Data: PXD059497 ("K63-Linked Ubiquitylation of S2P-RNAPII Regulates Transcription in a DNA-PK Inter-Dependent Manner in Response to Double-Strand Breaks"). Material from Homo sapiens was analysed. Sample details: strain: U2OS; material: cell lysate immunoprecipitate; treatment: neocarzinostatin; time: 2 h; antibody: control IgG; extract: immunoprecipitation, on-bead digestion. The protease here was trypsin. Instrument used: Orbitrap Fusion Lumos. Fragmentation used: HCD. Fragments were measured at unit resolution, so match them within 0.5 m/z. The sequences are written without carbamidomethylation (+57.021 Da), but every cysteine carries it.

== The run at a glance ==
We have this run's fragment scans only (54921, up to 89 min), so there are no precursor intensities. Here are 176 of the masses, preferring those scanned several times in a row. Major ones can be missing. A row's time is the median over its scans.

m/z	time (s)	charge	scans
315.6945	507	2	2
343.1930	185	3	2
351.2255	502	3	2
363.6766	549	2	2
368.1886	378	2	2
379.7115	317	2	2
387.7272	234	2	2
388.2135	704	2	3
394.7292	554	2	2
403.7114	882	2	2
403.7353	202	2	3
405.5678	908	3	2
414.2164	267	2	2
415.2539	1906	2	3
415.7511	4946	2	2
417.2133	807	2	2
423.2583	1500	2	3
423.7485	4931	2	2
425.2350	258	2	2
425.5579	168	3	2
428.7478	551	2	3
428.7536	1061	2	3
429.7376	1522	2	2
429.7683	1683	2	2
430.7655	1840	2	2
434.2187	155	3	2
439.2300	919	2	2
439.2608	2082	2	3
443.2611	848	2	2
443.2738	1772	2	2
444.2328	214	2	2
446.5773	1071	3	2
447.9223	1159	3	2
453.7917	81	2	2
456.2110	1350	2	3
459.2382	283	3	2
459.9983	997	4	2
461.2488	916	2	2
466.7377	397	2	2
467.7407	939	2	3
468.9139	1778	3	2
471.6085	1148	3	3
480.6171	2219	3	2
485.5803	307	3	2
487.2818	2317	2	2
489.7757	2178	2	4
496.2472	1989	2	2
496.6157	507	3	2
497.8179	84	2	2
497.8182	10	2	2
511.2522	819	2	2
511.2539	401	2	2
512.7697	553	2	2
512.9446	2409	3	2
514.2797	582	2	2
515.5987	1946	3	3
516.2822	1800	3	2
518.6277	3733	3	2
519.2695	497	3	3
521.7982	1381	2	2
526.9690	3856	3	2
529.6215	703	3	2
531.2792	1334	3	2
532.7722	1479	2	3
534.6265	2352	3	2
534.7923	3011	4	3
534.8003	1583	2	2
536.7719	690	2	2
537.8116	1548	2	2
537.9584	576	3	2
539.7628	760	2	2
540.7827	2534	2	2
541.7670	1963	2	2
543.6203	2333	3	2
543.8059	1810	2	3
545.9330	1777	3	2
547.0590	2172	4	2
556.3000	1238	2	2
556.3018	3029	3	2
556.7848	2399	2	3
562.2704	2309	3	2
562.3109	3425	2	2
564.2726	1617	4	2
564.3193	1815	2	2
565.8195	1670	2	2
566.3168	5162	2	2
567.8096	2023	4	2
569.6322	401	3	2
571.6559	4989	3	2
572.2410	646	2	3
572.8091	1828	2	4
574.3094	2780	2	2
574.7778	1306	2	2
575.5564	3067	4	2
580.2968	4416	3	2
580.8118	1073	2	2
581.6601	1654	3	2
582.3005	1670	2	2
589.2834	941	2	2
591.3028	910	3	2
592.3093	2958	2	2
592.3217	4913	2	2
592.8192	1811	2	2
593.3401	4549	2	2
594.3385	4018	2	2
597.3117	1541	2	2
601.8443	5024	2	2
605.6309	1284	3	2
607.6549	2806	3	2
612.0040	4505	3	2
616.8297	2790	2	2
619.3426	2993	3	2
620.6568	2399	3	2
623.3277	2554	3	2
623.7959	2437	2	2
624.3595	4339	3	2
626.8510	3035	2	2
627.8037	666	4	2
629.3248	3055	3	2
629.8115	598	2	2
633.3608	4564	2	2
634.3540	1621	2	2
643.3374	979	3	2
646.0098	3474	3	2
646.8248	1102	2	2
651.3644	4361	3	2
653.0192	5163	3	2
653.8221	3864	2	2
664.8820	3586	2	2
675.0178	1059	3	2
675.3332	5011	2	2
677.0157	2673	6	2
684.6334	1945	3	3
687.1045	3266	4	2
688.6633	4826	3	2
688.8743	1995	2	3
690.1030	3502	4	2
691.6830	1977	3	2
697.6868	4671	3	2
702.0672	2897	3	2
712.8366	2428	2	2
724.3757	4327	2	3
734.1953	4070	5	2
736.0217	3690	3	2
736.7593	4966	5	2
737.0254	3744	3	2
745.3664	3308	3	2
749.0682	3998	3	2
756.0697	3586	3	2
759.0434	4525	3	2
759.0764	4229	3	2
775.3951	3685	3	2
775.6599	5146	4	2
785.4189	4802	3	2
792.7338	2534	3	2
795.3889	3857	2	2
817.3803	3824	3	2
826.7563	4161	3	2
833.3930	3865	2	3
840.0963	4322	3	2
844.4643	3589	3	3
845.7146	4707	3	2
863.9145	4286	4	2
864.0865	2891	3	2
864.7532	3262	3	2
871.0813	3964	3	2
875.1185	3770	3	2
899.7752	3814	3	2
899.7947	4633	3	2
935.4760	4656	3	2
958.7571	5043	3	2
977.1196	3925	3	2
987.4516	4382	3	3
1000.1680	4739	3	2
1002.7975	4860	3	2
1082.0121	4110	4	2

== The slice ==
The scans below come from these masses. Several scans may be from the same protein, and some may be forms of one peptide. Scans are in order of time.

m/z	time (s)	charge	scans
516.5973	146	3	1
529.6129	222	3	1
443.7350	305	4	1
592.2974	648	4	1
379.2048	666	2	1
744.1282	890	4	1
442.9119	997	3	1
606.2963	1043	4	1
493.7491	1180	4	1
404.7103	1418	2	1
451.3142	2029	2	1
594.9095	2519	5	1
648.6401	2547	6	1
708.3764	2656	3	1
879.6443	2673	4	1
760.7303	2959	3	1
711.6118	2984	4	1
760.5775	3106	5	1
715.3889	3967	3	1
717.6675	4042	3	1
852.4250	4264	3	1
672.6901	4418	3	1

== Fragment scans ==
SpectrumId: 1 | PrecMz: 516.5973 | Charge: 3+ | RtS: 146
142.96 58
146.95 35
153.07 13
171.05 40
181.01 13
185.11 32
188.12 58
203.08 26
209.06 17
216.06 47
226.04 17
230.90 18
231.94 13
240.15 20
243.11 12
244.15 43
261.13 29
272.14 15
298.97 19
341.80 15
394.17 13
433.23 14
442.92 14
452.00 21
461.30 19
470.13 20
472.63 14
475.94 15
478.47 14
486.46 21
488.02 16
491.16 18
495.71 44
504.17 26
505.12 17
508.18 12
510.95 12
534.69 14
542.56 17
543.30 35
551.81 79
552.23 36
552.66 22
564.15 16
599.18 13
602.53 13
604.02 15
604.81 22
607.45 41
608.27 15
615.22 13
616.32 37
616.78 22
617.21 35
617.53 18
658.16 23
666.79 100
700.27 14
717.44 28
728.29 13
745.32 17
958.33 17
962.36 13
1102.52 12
Assignments: y12++ at 666.79 | y10++ at 551.81 | a2 at 188.12 | b2 at 216.06 | y11-H2O++ at 607.45 | y11++ at 616.32 | y1 at 146.95 | y2 at 261.13 | y13++ at 717.44 | y4 at 504.17 | y8 at 958.33 | y6 at 745.32 | y6-NH3 at 728.29 | y2-H2O at 243.11 | y9++ at 508.18 | y10 at 1102.52
Assignment: NTTESGGRKLNENK
Conf.: firm, 99%

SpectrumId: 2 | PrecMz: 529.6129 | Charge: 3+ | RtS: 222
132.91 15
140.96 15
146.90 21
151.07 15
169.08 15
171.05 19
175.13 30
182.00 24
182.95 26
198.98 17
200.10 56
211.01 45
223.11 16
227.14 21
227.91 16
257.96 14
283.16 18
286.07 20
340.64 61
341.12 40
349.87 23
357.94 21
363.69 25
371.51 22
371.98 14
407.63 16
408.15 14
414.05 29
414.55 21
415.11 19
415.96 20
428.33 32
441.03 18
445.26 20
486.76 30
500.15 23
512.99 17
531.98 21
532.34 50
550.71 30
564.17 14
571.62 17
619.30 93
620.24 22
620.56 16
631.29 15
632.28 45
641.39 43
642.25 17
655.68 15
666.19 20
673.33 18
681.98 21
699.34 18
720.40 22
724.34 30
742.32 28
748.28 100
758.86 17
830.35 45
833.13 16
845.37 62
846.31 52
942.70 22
Assignments: y7 at 748.28 | y6 at 619.30 | y8 at 845.37 | a2 at 200.10 | y5 at 532.34 | y12++ at 632.28 | b6 at 641.39 | y1 at 175.13 | b7 at 742.32 | y6 M+1 at 620.24 | y4 at 445.26 | y14++ at 758.86 | b6 M+1 at 642.25 | y4++ at 223.11 | b7++ at 371.98
Assignment: ARPSTKTPESSAAQR
Conf.: firm, 99%

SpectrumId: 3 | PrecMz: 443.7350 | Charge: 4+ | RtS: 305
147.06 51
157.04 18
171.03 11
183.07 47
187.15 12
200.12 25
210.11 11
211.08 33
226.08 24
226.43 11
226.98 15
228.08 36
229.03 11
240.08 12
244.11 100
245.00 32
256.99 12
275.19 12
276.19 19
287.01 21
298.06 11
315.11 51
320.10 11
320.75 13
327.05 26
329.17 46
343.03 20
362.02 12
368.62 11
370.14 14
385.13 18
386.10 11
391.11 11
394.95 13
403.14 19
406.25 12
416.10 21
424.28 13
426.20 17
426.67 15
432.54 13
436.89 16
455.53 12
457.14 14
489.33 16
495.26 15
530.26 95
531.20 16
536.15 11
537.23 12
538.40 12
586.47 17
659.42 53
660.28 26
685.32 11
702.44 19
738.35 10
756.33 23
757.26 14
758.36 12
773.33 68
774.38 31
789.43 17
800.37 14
Assignments: y2 at 244.11 | b6 at 530.26 | b13++ at 659.42 | y1 at 147.06 | y2-H2O at 226.08 | b6 M+1 at 531.20 | y15++ at 800.37 | y8++ at 457.14
Assignment: NGSTLGLKSQNGCIPPK selected as M+1
Conf.: firm, 99%

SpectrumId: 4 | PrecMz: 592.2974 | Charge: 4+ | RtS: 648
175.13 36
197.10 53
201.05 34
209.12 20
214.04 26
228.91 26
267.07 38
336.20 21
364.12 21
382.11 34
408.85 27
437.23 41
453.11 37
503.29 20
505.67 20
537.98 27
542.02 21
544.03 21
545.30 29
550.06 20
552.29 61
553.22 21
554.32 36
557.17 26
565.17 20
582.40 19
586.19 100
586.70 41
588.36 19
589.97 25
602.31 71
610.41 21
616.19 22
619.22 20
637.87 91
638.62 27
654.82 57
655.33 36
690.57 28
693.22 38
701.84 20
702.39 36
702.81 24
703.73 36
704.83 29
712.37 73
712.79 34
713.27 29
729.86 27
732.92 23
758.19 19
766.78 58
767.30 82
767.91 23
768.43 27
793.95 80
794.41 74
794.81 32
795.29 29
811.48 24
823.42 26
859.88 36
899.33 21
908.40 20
Assignments: b10++ at 586.19 | y12++ at 793.95 | y11++ at 712.37 | b5 at 552.29 | y10++ at 654.82 | b4 at 437.23 | y13++ at 859.88 | y6 at 811.48 | y17+++ at 732.92 | y8++ at 542.02 | b5 M+1 at 553.22 | y7-H2O or y14++ at 908.40
Assignment: VAHEDPMYDIIRDNKRHEK
Conf.: firm, 99%

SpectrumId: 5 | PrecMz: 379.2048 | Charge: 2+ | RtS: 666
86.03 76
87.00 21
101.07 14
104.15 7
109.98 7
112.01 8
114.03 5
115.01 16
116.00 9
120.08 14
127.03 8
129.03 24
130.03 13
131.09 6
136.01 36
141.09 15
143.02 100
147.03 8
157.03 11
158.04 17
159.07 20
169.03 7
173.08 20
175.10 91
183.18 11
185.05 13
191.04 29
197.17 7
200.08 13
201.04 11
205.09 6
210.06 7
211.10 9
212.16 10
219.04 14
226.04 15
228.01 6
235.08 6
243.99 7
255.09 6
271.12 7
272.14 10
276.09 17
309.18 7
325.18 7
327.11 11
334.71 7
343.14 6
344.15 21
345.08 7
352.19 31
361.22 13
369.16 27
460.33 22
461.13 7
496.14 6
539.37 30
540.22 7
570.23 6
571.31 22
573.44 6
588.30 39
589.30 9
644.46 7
Assignments: y1 at 175.10 | immonium L/I at 86.03 | y3-NH3 at 352.19 | y5 at 539.37 | a2 at 191.04 | y3 at 369.16 | b3 at 276.09 | y1-NH3 at 158.04 | b2 at 219.04 | y2 at 272.14 | immonium M at 104.15 | y5 M+1 at 540.22 | y2-NH3 at 255.09
Assignment: SMGLPPR
Conf.: good, 95%

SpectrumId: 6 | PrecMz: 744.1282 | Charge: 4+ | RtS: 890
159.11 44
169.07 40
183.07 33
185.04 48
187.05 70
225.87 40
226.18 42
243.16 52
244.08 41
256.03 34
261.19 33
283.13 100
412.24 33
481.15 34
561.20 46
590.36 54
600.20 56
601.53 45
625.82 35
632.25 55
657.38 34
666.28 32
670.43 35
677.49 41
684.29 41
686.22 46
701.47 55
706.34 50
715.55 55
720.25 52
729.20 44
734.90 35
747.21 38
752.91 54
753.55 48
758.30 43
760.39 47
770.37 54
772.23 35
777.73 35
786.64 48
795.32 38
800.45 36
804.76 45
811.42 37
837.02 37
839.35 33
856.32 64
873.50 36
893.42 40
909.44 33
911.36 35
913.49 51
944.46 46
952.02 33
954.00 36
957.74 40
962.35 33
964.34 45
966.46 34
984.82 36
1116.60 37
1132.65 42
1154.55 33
Assignments: b2 at 187.05 | b9 at 760.39 | a2 at 159.11 | y6 at 684.29 | b10 at 873.50 | y20++ or b22++ at 954.00 | y16++ at 777.73 | y9 at 911.36 | y4 at 412.24 | b19++ at 839.35
Assignment: GEGAGPPPPLPPAQPGAEGGGDRGLGDR[+0.9840]PAPK
Conf.: speculative, 35%

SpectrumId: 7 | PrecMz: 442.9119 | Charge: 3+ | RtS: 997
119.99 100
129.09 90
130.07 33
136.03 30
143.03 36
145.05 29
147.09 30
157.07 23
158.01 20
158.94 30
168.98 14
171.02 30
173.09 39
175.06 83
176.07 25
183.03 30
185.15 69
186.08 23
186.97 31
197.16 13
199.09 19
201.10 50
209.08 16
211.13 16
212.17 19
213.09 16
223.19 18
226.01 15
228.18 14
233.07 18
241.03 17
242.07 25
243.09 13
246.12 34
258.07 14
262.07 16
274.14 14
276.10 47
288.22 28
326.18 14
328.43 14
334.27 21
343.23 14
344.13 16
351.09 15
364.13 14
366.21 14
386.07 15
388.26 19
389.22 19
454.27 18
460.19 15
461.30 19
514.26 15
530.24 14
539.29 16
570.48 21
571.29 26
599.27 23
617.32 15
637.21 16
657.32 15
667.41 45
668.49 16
Assignments: immonium F at 119.99 | y1 at 175.06 | y2 at 276.10 | b2 at 242.07 | y1-H2O or b3++ at 157.07 | y11++ at 599.27 | b5++ or y2-H2O at 258.07
Assignment: KLASDAGIFFTR selected as M+1
Conf.: speculative, 35%

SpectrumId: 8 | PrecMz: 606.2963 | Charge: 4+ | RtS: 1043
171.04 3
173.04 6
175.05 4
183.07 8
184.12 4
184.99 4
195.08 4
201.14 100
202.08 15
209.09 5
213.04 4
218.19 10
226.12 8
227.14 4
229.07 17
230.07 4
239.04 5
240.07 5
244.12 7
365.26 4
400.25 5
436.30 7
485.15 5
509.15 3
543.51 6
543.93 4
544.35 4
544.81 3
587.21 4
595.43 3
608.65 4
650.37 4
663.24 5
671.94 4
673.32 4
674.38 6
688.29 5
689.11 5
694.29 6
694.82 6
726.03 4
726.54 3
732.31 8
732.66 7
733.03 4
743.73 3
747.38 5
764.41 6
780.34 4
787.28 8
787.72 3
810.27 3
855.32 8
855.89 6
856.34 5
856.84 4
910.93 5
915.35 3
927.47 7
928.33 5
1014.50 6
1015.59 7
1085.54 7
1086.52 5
Assignments: a2 at 201.14 | b2 at 229.07 | y2 at 218.19 | y19+++ at 732.31 | y8 at 927.47 | y10 at 1085.54 | y4 at 436.30 | y9 at 1014.50 | y7 at 764.41 | y10 M+1 at 1086.52 | y8 M+1 at 928.33 | y7-NH3 at 747.38 | y3 at 365.26 | y12++ at 671.94
Assignment: DIIDKQHTEQEASYGRDAFAK
Conf.: firm, 99%

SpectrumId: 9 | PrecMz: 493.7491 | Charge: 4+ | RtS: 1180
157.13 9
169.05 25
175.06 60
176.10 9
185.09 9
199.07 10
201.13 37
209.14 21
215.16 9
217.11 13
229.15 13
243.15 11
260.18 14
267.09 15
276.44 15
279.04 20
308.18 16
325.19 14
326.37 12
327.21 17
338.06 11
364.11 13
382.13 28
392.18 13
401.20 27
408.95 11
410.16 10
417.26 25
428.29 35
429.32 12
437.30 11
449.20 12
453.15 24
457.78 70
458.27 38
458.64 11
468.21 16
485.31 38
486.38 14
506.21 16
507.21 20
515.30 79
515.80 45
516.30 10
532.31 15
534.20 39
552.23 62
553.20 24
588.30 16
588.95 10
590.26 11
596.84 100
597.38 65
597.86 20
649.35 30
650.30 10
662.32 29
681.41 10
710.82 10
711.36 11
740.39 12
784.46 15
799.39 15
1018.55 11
Against scan 4, the neutral mass is about 394.19 Da lighter. The peaks in common include that scan's b4 and b5. Shifted by that mass, divided by the ion's charge: that scan's y6 to 417.26 (y3 here), y10++ to 457.78 (y7++ here), y11++ to 515.30 (y8++ here), y12++ to 596.84 (y9++ here), y13++ to 662.32 (y10++ here).
Assignments: y9++ at 596.84 | y8++ at 515.30 | y7++ at 457.78 | b5 at 552.23 | y1 at 175.06 | b5-H2O at 534.20 | b6 at 649.35 | y10++ at 662.32 | y3 at 417.26 | b5 M+1 at 553.20 | y3++ at 209.14 | b3 at 308.18 | y6-NH3 at 784.46 | y4 at 532.31 | b6++ at 325.19 | b4 at 437.30 | y11++ at 710.82 | b6 M+1 at 650.30 | y1-H2O at 157.13
Assignment: VAHEDPMYDIIRDNKR
Conf.: firm, 99%

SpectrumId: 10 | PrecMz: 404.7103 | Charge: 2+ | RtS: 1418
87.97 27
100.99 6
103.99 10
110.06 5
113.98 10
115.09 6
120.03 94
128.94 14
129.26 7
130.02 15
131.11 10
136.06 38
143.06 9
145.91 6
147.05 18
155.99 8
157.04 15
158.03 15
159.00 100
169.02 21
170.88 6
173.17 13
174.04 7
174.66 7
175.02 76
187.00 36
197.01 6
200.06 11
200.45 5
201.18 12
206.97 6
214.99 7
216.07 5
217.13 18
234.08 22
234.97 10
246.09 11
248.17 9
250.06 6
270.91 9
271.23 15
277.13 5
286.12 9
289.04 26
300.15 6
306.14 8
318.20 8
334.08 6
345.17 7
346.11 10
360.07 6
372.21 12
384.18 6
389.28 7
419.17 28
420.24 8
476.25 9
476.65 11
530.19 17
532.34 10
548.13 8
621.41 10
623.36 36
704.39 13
Assignments: -
Assignment: no peptide assigned

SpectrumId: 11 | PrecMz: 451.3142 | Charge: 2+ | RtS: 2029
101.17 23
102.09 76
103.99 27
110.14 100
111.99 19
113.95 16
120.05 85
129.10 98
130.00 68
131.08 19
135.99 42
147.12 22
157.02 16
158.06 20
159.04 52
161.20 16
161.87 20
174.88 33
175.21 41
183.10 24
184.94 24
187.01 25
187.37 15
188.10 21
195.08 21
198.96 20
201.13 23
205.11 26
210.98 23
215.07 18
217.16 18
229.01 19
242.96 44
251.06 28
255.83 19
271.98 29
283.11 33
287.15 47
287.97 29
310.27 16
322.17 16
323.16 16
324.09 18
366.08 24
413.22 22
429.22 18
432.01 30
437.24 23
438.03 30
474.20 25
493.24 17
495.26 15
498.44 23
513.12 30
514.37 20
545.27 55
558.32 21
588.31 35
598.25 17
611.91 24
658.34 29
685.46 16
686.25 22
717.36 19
Assignments: -
Assignment: unassigned

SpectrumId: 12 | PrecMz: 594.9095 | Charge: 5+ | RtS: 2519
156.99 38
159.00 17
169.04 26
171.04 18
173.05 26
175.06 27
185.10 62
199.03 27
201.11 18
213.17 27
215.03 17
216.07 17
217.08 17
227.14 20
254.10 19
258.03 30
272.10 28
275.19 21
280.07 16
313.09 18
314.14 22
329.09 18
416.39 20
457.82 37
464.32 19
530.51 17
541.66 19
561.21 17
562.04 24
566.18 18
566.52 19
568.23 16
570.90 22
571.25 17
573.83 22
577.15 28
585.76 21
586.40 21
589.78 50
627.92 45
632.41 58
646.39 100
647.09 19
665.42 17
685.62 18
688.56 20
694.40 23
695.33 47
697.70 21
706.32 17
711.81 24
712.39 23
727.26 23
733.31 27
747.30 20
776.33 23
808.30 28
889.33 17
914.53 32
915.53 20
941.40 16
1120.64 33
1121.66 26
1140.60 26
Assignments: y5 at 695.33 | y16+++ at 627.92 | y1-H2O at 156.99 | b12+++ at 457.82 | y9 at 1120.64 | y6 at 808.30 | b4 at 577.15 | y1 at 175.06 | y9 M+1 at 1121.66 | b6-NH3 at 776.33 | y4 at 566.18 | immonium W at 159.00 | b23+++ at 889.33 | b5 at 706.32 | y16++ at 941.40
Assignment: KVWYESPSLGSHSTYKPSKLEFLMR
Conf.: firm, 99%

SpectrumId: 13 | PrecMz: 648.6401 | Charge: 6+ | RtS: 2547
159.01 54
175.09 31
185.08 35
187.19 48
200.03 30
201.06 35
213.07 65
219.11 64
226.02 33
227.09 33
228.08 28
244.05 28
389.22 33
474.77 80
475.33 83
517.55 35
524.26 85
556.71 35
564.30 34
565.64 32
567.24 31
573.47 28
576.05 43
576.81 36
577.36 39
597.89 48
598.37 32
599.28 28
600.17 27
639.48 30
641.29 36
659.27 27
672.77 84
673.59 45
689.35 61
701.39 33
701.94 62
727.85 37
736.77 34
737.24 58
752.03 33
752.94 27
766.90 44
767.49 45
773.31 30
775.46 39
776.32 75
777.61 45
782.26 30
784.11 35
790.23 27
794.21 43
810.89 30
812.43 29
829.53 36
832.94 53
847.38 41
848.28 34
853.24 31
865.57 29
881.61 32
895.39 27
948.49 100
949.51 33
Assignments: y9 at 948.49 | b12++ at 672.77 | y7 at 776.32 | y6 at 689.35 | immonium W at 159.01 | y8 at 847.38 | b13++ at 736.77 | y9 M+1 at 949.51 | y3 at 389.22 | y1 at 175.09 | b2 at 244.05 | b5-H2O at 659.27
Assignment: ENNYRGHGDSVDQLCWHPSNPDLFVTASGDKTIR selected as M+1
Conf.: good, 90%

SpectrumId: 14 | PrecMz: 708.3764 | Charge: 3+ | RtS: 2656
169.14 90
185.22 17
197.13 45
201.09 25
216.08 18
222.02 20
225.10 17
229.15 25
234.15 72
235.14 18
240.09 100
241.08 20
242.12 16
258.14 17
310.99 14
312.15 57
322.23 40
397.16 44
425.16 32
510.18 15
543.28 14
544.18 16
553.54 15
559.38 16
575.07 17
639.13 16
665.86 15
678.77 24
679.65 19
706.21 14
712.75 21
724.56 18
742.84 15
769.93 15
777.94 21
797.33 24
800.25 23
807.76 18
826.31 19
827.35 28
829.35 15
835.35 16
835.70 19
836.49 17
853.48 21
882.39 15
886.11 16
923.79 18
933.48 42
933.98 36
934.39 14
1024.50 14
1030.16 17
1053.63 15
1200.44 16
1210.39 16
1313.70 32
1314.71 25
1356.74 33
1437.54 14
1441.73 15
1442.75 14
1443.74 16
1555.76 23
Assignments: b2-H2O at 240.09 | y2 at 234.15 | y3 at 397.16 | y16++ at 933.48 | y11 at 1313.70 | y11 M+1 at 1314.71 | y13++ at 777.94 | y14++ at 835.70 | b14++ at 807.76 | y2-H2O at 216.08 | b2 at 258.14 | y12 at 1441.73 | y7 at 882.39 | y4 at 510.18 | b9-H2O at 1053.63 | y12 M+1 at 1442.75
Assignment: EKPVDLQNFGLRTDIYSK
Conf.: firm, 99%

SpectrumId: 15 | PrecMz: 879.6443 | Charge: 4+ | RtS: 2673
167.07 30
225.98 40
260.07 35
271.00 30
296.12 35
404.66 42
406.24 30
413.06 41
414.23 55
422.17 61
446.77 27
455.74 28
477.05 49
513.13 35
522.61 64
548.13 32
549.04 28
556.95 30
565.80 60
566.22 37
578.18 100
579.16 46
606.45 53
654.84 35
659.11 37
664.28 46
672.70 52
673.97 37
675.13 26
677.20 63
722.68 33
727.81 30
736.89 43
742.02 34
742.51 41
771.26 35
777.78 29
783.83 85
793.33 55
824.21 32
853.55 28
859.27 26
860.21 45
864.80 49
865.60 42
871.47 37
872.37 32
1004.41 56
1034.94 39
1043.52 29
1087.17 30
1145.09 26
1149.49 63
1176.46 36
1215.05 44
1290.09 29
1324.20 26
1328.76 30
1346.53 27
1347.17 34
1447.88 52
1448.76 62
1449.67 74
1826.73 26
Assignments: y6 at 578.18 | b9++ at 522.61 | y11 at 1149.49 | b5 or y7 at 677.20 | b10++ at 565.80 | y15++ or b14++ at 793.33 | b12++ at 672.70 | y5 at 477.05 | y6 M+1 at 579.16 | b13++ at 736.89 | b2-H2O at 225.98 | b17++ at 1034.94 | b18+++ at 722.68 | y8 at 824.21 | y4 at 406.24 | b22++ at 1290.09 | b9 at 1043.52 | b8-H2O++ at 455.74 | b23++ at 1346.53
Assignment: ENNYRGHGDSVDQLCWHPSNPDLFVTASGDK
Conf.: firm, 99%

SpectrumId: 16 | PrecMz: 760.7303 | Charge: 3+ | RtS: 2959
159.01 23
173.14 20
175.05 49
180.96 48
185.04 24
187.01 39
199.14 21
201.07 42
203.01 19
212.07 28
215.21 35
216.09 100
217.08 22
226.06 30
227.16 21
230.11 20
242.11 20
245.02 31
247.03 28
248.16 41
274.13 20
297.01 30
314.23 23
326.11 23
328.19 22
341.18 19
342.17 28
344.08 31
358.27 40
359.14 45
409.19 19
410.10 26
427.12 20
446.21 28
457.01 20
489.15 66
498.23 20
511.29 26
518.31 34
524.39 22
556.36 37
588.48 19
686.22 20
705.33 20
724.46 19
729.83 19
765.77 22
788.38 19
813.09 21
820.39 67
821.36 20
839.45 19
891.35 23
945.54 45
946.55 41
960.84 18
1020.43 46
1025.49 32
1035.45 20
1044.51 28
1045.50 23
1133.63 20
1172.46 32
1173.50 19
Assignments: b2 at 216.09 | y4 at 489.15 | y8 at 945.54 | y2 at 248.16 | b10++ at 518.31 | y9 at 1044.51 | b2-NH3 at 199.14 | y2-H2O at 230.11 | b10 at 1035.45 | y5 at 588.48 | b8-NH3 at 788.38
Assignment: SQPKAPPVDDAEVDELVLQTK selected as M+1
Conf.: good, 90%

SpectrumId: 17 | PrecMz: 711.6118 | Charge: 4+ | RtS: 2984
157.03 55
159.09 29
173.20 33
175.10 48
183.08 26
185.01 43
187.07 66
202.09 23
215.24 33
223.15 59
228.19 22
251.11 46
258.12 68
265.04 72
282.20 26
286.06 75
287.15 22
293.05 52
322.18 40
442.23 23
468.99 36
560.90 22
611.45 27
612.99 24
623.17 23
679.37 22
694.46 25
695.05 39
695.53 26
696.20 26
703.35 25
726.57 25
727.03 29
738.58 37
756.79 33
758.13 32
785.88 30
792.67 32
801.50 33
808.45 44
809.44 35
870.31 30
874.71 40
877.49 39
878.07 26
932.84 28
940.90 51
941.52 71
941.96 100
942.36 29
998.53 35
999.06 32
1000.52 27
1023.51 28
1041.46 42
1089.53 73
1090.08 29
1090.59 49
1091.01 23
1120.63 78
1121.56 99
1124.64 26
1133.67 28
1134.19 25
Assignments: y9 at 1120.63 | b2 at 286.06 | y19++ at 1089.53 | a2 at 258.12 | y16++ at 940.90 | y1 at 175.10 | y6 at 808.45 | y18++ at 1041.46 | y12++ at 756.79 | y19+++ at 727.03 | immonium W at 159.09 | y8 at 1023.51 | y18+++ at 694.46 | b18+++ at 679.37 | y9++ at 560.90
Assignment: VWYESPSLGSHSTYKPSKLEFLMR selected as M+1
Conf.: good, 90%

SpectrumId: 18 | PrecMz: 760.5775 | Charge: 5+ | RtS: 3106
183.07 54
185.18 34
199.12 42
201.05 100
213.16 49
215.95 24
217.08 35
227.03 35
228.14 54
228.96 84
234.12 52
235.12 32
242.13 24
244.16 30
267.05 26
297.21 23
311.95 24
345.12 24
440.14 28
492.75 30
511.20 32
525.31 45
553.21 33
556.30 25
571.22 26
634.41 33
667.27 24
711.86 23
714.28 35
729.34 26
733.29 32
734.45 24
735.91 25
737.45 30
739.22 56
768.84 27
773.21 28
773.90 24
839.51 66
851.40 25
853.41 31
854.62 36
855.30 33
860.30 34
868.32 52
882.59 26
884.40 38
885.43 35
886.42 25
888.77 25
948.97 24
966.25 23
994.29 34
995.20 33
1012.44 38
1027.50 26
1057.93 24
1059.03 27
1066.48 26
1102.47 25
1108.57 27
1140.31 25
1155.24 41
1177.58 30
Assignments: a2 at 201.05 | b2 at 228.96 | y2 at 234.12 | y8 at 884.40 | y9 at 1012.44 | y17+++ at 634.41 | b8 or y16++ at 882.59 | b19++ or y19++ at 1066.48 | y3-H2O at 345.12
Assignment: LDTPDINIVLKQDMATEHPQAEVVKQESSMSESK selected as M+1
Conf.: good, 90%

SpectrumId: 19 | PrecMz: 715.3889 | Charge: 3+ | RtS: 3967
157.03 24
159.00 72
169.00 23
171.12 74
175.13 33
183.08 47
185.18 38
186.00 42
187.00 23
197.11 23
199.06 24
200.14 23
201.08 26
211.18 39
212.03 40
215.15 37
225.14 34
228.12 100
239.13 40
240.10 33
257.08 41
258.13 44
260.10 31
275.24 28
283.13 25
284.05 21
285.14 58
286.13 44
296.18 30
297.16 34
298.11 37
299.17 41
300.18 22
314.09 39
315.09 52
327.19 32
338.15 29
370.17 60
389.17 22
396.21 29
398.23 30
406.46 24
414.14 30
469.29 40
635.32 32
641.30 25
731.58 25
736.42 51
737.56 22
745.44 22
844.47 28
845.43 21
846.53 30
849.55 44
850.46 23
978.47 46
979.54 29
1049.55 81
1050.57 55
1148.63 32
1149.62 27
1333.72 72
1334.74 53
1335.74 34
Assignments: b3 at 228.12 | y9 at 1049.55 | b2 at 171.12 | immonium W at 159.00 | y12 at 1333.72 | b4 at 285.14 | y9 M+1 at 1050.57 | y12 M+1 at 1334.74 | y6 at 736.42 | y8 at 978.47 | y7 at 849.55 | y5 at 635.32 | y10 at 1148.63 | b5 at 398.23 | y8 M+1 at 979.54 | y2 at 275.24 | y10 M+1 at 1149.62 | y13++ at 731.58 | y3-NH3 at 389.17 | y6 M+1 at 737.56
Assignment: GLGGLVWQGQVAELTTQMKK
Conf.: firm, 99%

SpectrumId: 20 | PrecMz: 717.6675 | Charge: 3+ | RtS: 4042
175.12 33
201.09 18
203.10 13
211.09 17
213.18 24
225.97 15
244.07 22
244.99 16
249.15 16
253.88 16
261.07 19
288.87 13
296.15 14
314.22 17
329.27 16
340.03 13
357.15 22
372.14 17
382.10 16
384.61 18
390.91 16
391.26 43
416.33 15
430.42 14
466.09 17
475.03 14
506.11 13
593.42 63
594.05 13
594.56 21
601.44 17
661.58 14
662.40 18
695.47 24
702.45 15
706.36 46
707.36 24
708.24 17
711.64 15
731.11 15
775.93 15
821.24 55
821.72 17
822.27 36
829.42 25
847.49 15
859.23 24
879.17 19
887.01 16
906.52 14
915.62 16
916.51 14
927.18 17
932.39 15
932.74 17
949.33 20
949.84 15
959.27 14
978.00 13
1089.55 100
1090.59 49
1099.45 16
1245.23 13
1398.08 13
Assignments: b9 at 1089.55 | y5 at 593.42 | y7 at 821.24 | b9 M+1 at 1090.59 | y6 at 706.36 | y3 at 391.26 | y1 at 175.12 | y6 M+1 at 707.36 | y8 at 949.33 | b2 at 261.07 | b3-H2O at 372.14 | y4++ at 253.88 | b16-H2O++ at 915.62 | y8-NH3 at 932.39 | y4 at 506.11
Assignment: MEERDLLSDLQDISDSER
Conf.: firm, 99%

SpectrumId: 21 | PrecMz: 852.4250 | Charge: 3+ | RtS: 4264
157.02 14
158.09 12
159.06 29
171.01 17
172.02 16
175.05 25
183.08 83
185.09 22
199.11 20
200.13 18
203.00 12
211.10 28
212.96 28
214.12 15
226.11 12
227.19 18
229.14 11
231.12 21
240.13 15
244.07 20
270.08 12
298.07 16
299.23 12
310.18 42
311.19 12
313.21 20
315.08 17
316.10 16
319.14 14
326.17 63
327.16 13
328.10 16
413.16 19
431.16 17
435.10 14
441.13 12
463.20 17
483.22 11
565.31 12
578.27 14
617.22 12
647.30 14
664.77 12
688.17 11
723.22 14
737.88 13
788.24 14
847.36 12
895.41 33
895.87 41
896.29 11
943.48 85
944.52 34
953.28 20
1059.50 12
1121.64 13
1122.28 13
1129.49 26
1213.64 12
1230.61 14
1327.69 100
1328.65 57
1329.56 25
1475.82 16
Assignments: y11 at 1327.69 | y8 at 943.48 | b6++ at 326.17 | y11 M+1 at 1328.65 | b3-H2O at 310.18 | y15++ at 895.87 | y8 M+1 at 944.52 | immonium W at 159.06 | y9 at 1129.49 | y1 at 175.05 | b2 at 231.12 | y16++ at 953.28 | y3-H2O or a4 at 413.16 | y3 at 431.16 | b3 at 328.10 | y10 at 1230.61 | y1-H2O at 157.02 | y5 at 647.30 | y12++ at 737.88 | b4 at 441.13 | a2 at 203.00 | y9++ or y14+++ at 565.31 | y14++ at 847.36 | y21++ at 1213.64 | y11++ at 664.77
Assignment: ETPLPIDPSMFPTWPAKSEQQR
Conf.: firm, 99%

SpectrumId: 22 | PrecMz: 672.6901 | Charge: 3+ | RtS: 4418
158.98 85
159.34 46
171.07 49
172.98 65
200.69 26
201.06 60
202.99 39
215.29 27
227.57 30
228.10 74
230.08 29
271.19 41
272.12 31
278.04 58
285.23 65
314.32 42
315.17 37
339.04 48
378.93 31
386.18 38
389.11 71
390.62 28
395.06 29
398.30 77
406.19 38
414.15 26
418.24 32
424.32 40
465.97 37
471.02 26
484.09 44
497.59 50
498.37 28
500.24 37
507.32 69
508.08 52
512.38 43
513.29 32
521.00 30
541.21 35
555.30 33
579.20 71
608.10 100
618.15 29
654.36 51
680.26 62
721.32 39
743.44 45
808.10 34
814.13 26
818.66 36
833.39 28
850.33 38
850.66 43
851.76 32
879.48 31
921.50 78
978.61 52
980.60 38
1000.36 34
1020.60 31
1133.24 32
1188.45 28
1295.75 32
Against scan 19, the neutral mass is about 128.10 Da lighter. The peaks in common include that scan's b2, b3, b4 and b5. Moved by the same mass: scan 19's y5 to 507.32 (y4 here), y6 to 608.10 (y5 here), y7 to 721.32 (y6 here), y8 to 850.66 (y7 here), y9 to 921.50 (y8 here).
Assignments: y5 at 608.10 | immonium W at 158.98 | y8 at 921.50 | b5 at 398.30 | b3 at 228.10 | y4 at 507.32 | b4 at 285.23 | y2 at 278.04 | b2 at 171.07 | y7 at 850.66 | y6 at 721.32 | y3 at 406.19 | b13 at 1295.75 | y9 at 1020.60 | y7-NH3 at 833.39
Assignment: GLGGLVWQGQVAELTTQMK
Conf.: firm, 99%

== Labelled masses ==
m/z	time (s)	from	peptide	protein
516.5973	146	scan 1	NTTESGGRKLNENK	CRIPT
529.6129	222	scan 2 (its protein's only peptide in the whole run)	ARPSTKTPESSAAQR	LCOR (rests on one peptide)
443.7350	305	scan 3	NGSTLGLKSQNGCIPPK selected as M+1	USP36
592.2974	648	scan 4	VAHEDPMYDIIRDNKRHEK	RP9
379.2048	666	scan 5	SMGLPPR	ADNP
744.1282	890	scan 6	GEGAGPPPPLPPAQPGAEGGGDRGLGDR[+0.9840]PAPK (only a guess)	ATAD3A (or a close relative), if the peptide is right
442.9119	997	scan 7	KLASDAGIFFTR selected as M+1 (only a guess)	-
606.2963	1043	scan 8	DIIDKQHTEQEASYGRDAFAK	MYO1D
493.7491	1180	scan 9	VAHEDPMYDIIRDNKR	RP9
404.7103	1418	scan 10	not assigned	-
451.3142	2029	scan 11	not assigned	-
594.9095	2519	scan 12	KVWYESPSLGSHSTYKPSKLEFLMR	RBFA
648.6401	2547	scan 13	ENNYRGHGDSVDQLCWHPSNPDLFVTASGDKTIR selected as M+1	THOC3
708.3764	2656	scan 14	EKPVDLQNFGLRTDIYSK	SMARCC1
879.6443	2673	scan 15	ENNYRGHGDSVDQLCWHPSNPDLFVTASGDK	THOC3
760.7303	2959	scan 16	SQPKAPPVDDAEVDELVLQTK selected as M+1	BAZ1B
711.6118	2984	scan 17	VWYESPSLGSHSTYKPSKLEFLMR selected as M+1	RBFA
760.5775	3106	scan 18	LDTPDINIVLKQDMATEHPQAEVVKQESSMSESK selected as M+1	NKTR
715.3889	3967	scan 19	GLGGLVWQGQVAELTTQMKK	RBFA
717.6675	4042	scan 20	MEERDLLSDLQDISDSER	CDK11A (or a close relative)
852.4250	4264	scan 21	ETPLPIDPSMFPTWPAKSEQQR	CDK11A (or a close relative)
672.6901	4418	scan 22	GLGGLVWQGQVAELTTQMK	RBFA

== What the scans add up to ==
- Scans 4 and 9: 2 peptides of Retinitis pigmentosa 9 protein (RP9, Q8TA86). These scans cover residues 135-153 of its 221 residues.
- Scans 12, 17, 19 and 22: 4 peptides of Putative ribosome-binding factor A, mitochondrial (RBFA, Q8N0V3). These scans cover residues 55-79 and 258-277 of its 343 residues.
- Scans 13 and 15: 2 peptides of THO complex subunit 3 (THOC3, Q96J01). These scans cover residues 92-125 of its 351 residues.
- Scans 20 and 21: 2 peptides of Cyclin-dependent kinase 11A (CDK11A, Q9UQ88). These scans cover residues 258-275 and 713-734 of its 783 residues. Each could also come from a close relative.